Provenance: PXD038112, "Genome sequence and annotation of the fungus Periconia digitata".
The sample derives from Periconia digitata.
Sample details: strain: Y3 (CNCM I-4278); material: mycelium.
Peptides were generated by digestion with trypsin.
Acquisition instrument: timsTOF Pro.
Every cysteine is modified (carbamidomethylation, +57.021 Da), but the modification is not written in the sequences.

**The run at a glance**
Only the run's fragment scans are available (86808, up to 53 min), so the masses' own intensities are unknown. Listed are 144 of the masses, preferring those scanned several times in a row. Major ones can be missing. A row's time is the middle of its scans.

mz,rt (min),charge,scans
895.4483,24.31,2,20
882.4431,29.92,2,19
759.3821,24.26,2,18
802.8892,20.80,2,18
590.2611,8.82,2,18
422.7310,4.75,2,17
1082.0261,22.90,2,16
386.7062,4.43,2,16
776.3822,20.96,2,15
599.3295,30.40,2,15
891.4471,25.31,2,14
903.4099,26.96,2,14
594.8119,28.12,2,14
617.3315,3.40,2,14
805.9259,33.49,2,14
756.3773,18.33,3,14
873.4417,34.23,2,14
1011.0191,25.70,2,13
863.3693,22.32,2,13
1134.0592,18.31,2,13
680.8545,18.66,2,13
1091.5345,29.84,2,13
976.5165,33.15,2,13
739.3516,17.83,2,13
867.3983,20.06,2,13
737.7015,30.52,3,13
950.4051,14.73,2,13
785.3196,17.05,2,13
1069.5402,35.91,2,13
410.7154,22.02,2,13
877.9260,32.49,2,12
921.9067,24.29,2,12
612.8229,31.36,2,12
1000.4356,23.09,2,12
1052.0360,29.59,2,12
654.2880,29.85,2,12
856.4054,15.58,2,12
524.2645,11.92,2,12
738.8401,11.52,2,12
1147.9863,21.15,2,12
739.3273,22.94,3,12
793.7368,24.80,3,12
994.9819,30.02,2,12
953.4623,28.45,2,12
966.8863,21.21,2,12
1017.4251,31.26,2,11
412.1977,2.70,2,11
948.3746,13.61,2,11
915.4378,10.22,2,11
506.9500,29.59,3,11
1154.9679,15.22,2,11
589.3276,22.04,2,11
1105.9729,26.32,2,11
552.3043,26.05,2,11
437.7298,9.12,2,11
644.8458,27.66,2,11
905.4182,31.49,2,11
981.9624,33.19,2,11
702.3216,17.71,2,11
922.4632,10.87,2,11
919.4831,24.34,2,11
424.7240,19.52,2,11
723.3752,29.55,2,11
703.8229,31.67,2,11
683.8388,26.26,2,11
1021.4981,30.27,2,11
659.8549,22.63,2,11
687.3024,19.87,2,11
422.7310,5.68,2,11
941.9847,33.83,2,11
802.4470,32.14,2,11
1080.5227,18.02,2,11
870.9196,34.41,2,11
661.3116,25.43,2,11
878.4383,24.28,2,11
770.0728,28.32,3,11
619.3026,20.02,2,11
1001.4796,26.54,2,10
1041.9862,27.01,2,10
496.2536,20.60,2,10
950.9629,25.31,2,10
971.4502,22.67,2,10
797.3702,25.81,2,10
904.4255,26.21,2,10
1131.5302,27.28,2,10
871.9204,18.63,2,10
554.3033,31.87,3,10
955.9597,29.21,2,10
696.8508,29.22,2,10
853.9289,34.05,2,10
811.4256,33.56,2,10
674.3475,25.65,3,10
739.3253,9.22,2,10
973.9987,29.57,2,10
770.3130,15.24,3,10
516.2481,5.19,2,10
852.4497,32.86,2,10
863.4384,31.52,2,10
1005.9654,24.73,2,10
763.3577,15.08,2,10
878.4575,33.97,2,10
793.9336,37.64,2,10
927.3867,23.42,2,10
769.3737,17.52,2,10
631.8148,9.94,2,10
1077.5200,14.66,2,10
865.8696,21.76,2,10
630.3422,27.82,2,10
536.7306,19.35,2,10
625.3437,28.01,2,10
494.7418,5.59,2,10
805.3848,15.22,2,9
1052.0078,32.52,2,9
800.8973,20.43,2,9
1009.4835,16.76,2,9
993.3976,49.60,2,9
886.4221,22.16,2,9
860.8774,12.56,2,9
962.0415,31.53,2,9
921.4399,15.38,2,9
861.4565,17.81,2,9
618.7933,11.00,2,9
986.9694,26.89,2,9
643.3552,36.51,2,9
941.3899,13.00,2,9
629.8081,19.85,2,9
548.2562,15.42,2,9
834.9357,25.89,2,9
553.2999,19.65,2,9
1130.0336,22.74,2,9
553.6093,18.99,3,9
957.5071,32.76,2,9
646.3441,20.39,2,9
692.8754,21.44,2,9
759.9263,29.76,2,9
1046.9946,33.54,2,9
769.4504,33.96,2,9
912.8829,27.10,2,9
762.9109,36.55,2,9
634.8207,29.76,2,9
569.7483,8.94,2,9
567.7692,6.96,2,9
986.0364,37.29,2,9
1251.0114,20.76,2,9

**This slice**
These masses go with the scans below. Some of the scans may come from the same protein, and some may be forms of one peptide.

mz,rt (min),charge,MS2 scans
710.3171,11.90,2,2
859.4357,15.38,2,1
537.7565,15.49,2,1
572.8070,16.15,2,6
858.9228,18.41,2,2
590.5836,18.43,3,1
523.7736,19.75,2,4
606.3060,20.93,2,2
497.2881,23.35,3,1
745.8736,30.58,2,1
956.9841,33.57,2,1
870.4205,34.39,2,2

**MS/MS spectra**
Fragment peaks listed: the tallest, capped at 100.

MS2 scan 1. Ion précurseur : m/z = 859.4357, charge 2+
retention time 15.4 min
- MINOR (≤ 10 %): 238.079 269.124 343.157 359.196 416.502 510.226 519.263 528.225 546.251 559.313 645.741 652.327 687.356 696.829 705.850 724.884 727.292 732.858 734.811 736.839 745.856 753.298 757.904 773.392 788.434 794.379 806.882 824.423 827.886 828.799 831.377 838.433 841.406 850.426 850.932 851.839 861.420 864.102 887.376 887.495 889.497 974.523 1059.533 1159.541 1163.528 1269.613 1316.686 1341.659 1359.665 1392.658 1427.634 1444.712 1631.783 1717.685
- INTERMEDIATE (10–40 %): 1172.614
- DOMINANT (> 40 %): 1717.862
Fragment annotation: GSPT internal (343.16); y3 (359.20); b6 (546.25); y5 (559.31); y16(2+) (773.39); y8 (788.43); b9 (831.38); prec-H2O(2+) (850.43); prec-NH3(2+) (850.93); y9 (887.50); y10 (974.52); b13 (1159.54); y12 (1172.61); y14 (1316.69); b15-H2O (1341.66); b15 (1359.67); y15 (1444.71); prec (1717.86)
Interpretation: ATTQGSPTSVTGATVPSR
Conf.: 0.99

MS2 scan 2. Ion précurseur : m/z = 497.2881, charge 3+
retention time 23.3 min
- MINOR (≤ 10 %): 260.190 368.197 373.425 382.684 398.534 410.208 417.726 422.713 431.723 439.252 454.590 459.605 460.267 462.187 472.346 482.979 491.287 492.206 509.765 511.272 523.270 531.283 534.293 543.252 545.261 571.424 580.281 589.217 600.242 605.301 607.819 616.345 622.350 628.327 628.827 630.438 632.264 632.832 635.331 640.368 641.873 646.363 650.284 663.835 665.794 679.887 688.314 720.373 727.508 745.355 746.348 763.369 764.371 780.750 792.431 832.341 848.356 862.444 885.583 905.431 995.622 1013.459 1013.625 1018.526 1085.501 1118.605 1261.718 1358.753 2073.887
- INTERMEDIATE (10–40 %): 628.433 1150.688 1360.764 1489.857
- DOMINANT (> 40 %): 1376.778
Fragment annotation: b8-H2O(2+) (422.71); b8(2+) (431.72); y4 (472.35); prec-H2O(3+) (491.29); b10(2+) (509.77); y5 (571.42); b5 (605.30); y6 (628.43); y12(2+) (640.37); PEHQGT internal (650.28); y13-H2O(2+) (679.89); y7 (727.51); b7-H2O (745.36); b7-NH3 (746.35); b7 (763.37); b8 (862.44); y9 (885.58); y10-H2O (995.62); y10 (1013.63); b10 (1018.53); y11 (1150.69); y12-H2O (1261.72); y13-H2O (1358.75); y13 (1376.78); prec (1489.86)
Interpretation: LPEHQGTVGVIVLK
Conf.: 0.99

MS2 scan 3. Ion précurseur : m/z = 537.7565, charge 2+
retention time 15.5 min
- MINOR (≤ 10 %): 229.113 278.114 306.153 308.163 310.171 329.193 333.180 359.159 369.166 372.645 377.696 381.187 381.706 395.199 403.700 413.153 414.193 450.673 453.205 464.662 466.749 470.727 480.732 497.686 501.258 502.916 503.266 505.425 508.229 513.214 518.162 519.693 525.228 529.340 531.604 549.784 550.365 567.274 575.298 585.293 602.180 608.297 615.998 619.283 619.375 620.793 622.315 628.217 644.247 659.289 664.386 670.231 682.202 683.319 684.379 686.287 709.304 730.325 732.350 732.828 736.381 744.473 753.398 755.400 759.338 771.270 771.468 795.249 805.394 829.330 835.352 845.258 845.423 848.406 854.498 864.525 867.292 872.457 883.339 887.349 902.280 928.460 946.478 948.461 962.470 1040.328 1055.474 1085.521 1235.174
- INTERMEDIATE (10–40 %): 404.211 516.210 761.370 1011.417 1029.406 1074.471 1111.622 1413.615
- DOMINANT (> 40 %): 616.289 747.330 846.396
Fragment annotation: b3-H2O (310.17); y4 (404.21); y6 (616.29); y7 (747.33); y8 (846.40)
Interpretation: EVVMPDAEGK
Conf.: 0.90

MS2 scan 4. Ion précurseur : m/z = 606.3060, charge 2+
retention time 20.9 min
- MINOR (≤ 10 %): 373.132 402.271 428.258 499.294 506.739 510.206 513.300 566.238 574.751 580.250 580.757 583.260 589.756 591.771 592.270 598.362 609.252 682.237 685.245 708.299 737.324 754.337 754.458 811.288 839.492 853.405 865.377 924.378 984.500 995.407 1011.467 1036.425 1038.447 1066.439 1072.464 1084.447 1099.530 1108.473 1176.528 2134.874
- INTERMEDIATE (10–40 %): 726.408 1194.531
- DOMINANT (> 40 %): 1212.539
Fragment annotation: b3 (373.13); b5-NH3 (566.24); y8 (726.41); y9 (839.49)
Interpretation: DEQLPSAGPGLK
Conf.: 0.30

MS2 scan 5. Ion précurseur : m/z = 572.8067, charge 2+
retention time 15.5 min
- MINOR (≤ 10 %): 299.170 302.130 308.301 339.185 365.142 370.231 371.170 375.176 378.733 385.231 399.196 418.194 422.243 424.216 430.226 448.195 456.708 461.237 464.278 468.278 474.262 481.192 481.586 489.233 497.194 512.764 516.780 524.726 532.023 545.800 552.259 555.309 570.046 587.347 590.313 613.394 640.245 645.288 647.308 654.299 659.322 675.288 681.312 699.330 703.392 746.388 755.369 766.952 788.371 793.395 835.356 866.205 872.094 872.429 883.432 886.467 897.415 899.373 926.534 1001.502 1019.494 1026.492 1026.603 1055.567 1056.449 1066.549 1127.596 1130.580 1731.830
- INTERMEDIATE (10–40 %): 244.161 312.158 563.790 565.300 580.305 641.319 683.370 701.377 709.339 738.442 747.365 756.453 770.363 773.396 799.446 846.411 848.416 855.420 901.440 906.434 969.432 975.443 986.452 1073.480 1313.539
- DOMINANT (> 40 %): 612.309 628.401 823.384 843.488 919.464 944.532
Fragment annotation: y2 (244.16); b3 (302.13); y7(2+) (378.73); y8(2+) (422.24); y6 (628.40); b7 (675.29); y7-H2O (738.44); y7 (756.45); b8-H2O (770.36); b8 (788.37); y8 (843.49); b9-H2O (883.43); b9 (901.44); y9-H2O (926.53); y9 (944.53); y10-H2O (1055.57)
Interpretation: AETSQSALIPK
Conf.: 0.99
Likely also present: ASYNEEYLR, charge 2, m/z 572.76; its peaks: y4 (580.31); y6 (823.38); y7 (986.45); y8 (1073.48)

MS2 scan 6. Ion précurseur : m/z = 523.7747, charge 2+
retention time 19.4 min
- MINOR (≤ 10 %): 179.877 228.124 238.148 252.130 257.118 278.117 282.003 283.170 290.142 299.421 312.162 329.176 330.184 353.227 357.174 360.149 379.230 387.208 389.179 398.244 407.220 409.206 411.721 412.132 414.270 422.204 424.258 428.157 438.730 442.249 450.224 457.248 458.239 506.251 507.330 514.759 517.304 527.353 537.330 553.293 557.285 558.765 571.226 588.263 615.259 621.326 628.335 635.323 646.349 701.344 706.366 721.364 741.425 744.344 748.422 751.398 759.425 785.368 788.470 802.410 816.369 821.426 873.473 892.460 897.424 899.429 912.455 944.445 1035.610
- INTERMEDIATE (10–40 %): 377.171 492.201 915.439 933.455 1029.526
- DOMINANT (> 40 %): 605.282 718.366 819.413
Fragment annotation: y2 (290.14); b3 (329.18); y3-NH3 (360.15); y3 (377.17); y4 (492.20); prec-H2O(2+) (514.76); b5-H2O (537.33); y5-NH3 (588.26); y5 (605.28); y6-NH3 (701.34); y6 (718.37); y7 (819.41); y8-H2O (915.44); y8 (933.46)
Interpretation: INTILDSDR
Conf.: 0.99

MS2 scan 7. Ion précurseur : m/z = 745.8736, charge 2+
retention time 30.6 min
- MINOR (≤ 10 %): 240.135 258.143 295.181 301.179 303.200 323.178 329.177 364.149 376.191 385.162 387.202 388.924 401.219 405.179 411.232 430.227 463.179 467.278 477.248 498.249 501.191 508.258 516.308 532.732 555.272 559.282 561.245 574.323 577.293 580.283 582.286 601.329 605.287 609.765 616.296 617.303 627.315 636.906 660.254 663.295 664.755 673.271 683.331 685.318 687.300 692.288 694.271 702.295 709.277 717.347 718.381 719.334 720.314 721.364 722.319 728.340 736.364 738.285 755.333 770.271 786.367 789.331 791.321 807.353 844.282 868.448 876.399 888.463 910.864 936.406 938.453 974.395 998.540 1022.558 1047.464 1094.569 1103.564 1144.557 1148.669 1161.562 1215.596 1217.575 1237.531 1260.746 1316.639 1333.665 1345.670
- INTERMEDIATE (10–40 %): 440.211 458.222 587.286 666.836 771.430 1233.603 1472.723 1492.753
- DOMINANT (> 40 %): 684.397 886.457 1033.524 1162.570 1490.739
Fragment annotation: b3-H2O (240.14); b3 (258.14); b4 (329.18); a5 (430.23); b5-H2O (440.21); b5 (458.22); AEFD internal (463.18); y9-H2O(2+) (508.26); y4 (516.31); a6 (577.29); b6-H2O (587.29); b6 (605.29); y11(2+) (617.30); y12(2+) (666.84); y6 (684.40); b7-H2O (702.30); b7 (720.31); y7 (771.43); b8-H2O (789.33); b8 (807.35); y8-H2O (868.45); y8 (886.46); y9 (1033.52); y10-H2O (1144.56); y10 (1162.57); y11-H2O (1215.60); b12 (1217.58); y11 (1233.60); b13 (1316.64); prec (1490.74)
Interpretation: GTVAEFDSPAELVR
Conf.: 0.99

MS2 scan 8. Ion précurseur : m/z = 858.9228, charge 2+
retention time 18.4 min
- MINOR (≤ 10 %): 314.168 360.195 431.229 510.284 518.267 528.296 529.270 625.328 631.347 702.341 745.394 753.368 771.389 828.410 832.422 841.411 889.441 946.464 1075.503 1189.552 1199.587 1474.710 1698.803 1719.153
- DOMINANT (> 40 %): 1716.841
Fragment annotation: b3 (314.17); y3 (360.20); y4 (431.23); b5-H2O (510.28); y5 (518.27); b5 (528.30); y6 (631.35); y14(2+) (702.34); y7 (745.39); b7-H2O (753.37); b7 (771.39); b8 (828.41); y8 (832.42); y9 (889.44); y10 (946.46); y11 (1075.50); y12 (1189.55); b12 (1199.59); y15 (1474.71); prec (1716.84)
Interpretation: LEATINEGGSNLSAGQR
Conf.: 0.99

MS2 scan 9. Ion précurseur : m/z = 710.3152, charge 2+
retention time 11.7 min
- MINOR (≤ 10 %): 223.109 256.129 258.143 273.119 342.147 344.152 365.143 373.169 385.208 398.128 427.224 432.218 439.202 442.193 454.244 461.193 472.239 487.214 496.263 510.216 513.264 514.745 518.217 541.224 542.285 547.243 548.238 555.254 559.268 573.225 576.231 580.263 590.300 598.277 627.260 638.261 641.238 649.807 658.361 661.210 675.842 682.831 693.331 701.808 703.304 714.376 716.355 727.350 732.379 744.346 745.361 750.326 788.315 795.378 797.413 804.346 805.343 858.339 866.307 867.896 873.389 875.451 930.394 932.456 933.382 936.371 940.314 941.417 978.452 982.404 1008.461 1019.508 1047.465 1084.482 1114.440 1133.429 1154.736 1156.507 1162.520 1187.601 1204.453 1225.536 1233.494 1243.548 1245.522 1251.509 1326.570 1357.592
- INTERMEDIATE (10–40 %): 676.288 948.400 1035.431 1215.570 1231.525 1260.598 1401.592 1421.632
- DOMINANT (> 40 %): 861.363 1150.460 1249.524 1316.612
Fragment annotation: SGQ internal (273.12); b4 (385.21); y3 (432.22); b5 (472.24); y9(2+) (518.22); y4 (547.24); b6 (559.27); b7-H2O (598.28); y5 (676.29); prec-NH3(2+) (701.81); a8 (716.36); b8 (744.35); y6 (804.35); y7 (861.36); b9 (873.39); y8-H2O (930.39); y8 (948.40); y9 (1035.43); y10-NH3 (1133.43); y10 (1150.46); y11-H2O (1231.53); b12 (1245.52); y11 (1249.52)
Interpretation: GLVDSSGQEDQER
Conf.: 0.99

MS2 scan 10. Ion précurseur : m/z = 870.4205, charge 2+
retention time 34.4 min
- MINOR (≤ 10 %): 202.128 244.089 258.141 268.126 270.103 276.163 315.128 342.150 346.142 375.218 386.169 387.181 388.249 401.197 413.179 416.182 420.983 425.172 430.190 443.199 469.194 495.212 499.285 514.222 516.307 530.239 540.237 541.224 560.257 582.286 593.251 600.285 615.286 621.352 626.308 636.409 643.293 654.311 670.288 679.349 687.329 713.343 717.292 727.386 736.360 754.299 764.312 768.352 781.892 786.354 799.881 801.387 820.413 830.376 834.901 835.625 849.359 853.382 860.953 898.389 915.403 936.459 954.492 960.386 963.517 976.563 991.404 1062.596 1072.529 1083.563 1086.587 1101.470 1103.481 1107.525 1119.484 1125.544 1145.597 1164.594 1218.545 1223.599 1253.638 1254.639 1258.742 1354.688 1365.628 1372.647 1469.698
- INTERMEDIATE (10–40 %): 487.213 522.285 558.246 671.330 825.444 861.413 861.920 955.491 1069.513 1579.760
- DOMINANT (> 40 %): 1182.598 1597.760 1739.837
Fragment annotation: QD internal (244.09); y2-H2O (258.14); AQD internal (315.13); y3 (375.22); b4 (386.17); DTAL internal (401.20); b5-H2O (469.19); b5 (487.21); y4 (522.29); b6-H2O (540.24); b6-NH3 (541.22); b6 (558.25); y5 (621.35); b7-NH3 (654.31); b7 (671.33); b8-H2O (768.35); b8 (786.35); y7 (825.44); y15(2+) (834.90); prec-H2O(2+) (861.41); prec-NH3(2+) (861.92); b9-NH3 (898.39); b9 (915.40); y8-H2O (936.46); y8 (954.49); y9 (1069.51); b11-H2O (1101.47); b11 (1119.48); y10-H2O (1164.59); y10 (1182.60); b12 (1218.55); y11 (1253.64); y12 (1354.69); b13 (1365.63); y13 (1469.70); y14-H2O (1579.76); y14 (1597.76); prec (1739.84)
Interpretation: AAQDTALDEGFVFVEK
Conf.: 0.99

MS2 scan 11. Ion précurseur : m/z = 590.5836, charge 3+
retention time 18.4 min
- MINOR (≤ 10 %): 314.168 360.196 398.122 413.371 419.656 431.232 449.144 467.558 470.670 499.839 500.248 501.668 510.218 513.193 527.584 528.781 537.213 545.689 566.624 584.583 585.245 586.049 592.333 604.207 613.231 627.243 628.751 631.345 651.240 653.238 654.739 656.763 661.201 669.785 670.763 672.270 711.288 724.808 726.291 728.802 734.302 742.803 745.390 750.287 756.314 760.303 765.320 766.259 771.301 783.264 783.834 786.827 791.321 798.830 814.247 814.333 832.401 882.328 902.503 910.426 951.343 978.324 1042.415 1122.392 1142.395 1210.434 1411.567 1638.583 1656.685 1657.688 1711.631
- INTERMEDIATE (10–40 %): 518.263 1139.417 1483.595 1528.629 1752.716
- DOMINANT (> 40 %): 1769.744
Fragment annotation: b3 (314.17); y3 (360.20); y4 (431.23); y5-H2O (500.25); y5 (518.26); prec-H2O(3+) (584.58); y6 (631.35); y14(2+) (728.80); y7 (745.39); b11-NH3 (1122.39); b11 (1139.42); prec (1769.74)
Interpretation: LEATINEGGSNLSAGQR plus an iron(III) ion in place of three protons (+52.911 Da), site not determined
Conf.: 0.40

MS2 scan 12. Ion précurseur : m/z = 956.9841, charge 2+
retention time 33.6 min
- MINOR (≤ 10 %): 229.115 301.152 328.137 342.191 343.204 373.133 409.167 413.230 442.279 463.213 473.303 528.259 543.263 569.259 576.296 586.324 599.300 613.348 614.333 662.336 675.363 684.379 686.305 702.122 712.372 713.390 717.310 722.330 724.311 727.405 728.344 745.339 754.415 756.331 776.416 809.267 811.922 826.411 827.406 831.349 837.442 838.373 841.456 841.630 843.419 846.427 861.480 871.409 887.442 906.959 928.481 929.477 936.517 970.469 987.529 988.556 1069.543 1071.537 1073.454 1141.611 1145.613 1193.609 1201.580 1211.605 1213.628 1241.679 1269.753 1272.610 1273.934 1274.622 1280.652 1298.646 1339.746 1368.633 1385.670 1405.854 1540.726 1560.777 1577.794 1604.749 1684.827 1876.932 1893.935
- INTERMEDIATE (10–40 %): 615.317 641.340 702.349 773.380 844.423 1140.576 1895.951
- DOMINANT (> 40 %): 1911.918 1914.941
Fragment annotation: b2 (229.12); b5 (528.26); a6 (613.35); y5 (615.32); b6 (641.34); y6 (702.35); b7 (712.37); y7 (773.38); y8-H2O (826.41); b8 (827.41); y8 (844.42); b10 (1069.54); b11 (1140.58); b12-H2O (1193.61); y11 (1201.58); b12 (1211.61); y12 (1272.61); b13-H2O (1280.65); b13 (1298.65); y13 (1385.67); y16 (1684.83)
Interpretation: VEIDALADEIAASPQNTR
Conf.: 0.99

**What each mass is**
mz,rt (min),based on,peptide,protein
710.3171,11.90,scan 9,GLVDSSGQEDQER,MYND-type domain-containing protein (A0A9W4U3N0)
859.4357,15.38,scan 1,ATTQGSPTSVTGATVPSR,Serine/threonine-protein kinase ATG1 (A0A9W4XS98)
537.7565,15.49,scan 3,EVVMPDAEGK,Transcription factor Iwr1 domain-containing protein (A0A9W4XM66)
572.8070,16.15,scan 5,AETSQSALIPK,MYND-type domain-containing protein (A0A9W4U3N0)
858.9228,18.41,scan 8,LEATINEGGSNLSAGQR,Multidrug resistance-associated protein 1 (A0A9W4UDL6)
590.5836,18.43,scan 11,"LEATINEGGSNLSAGQR plus an iron(III) ion in place of three protons (+52.911 Da), site not determined (only a guess)","Multidrug resistance-associated protein 1 (A0A9W4UDL6), if the peptide is right"
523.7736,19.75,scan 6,INTILDSDR,Multidrug resistance-associated protein 1 (A0A9W4UDL6)
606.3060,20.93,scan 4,DEQLPSAGPGLK (only a guess),"Serine/threonine-protein kinase ATG1 (A0A9W4XS98), if the peptide is right"
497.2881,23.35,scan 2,LPEHQGTVGVIVLK,Transcription factor Iwr1 domain-containing protein (A0A9W4XM66)
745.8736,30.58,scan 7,GTVAEFDSPAELVR,Multidrug resistance-associated protein 1 (A0A9W4UDL6)
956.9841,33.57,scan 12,VEIDALADEIAASPQNTR,Serine/threonine-protein kinase ATG1 (A0A9W4XS98)
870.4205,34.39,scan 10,AAQDTALDEGFVFVEK,Serine/threonine-protein kinase ATG1 (A0A9W4XS98)

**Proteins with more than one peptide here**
- Scans 1, 10 and 12: 3 peptides of Serine/threonine-protein kinase ATG1 (PDIGIT_LOCUS14918, A0A9W4XS98). These scans cover residues 497-512, 515-532 and 546-563 of its 952 residues. Scan 4 may belong here too.
- Scans 2 and 3: 2 peptides of Transcription factor Iwr1 domain-containing protein (PDIGIT_LOCUS10177, A0A9W4XM66). These scans cover residues 218-241 of its 344 residues.
- Scans 5 and 9: 2 peptides of MYND-type domain-containing protein (PDIGIT_LOCUS788, A0A9W4U3N0). These scans cover residues 234-246 and 322-332 of its 468 residues.
- Scans 6, 7 and 8: 3 peptides of Multidrug resistance-associated protein 1 (PDIGIT_LOCUS6457, A0A9W4UDL6). These scans cover residues 1412-1428, 1482-1490 and 1497-1510 of its 1533 residues. Scan 11 may belong here too.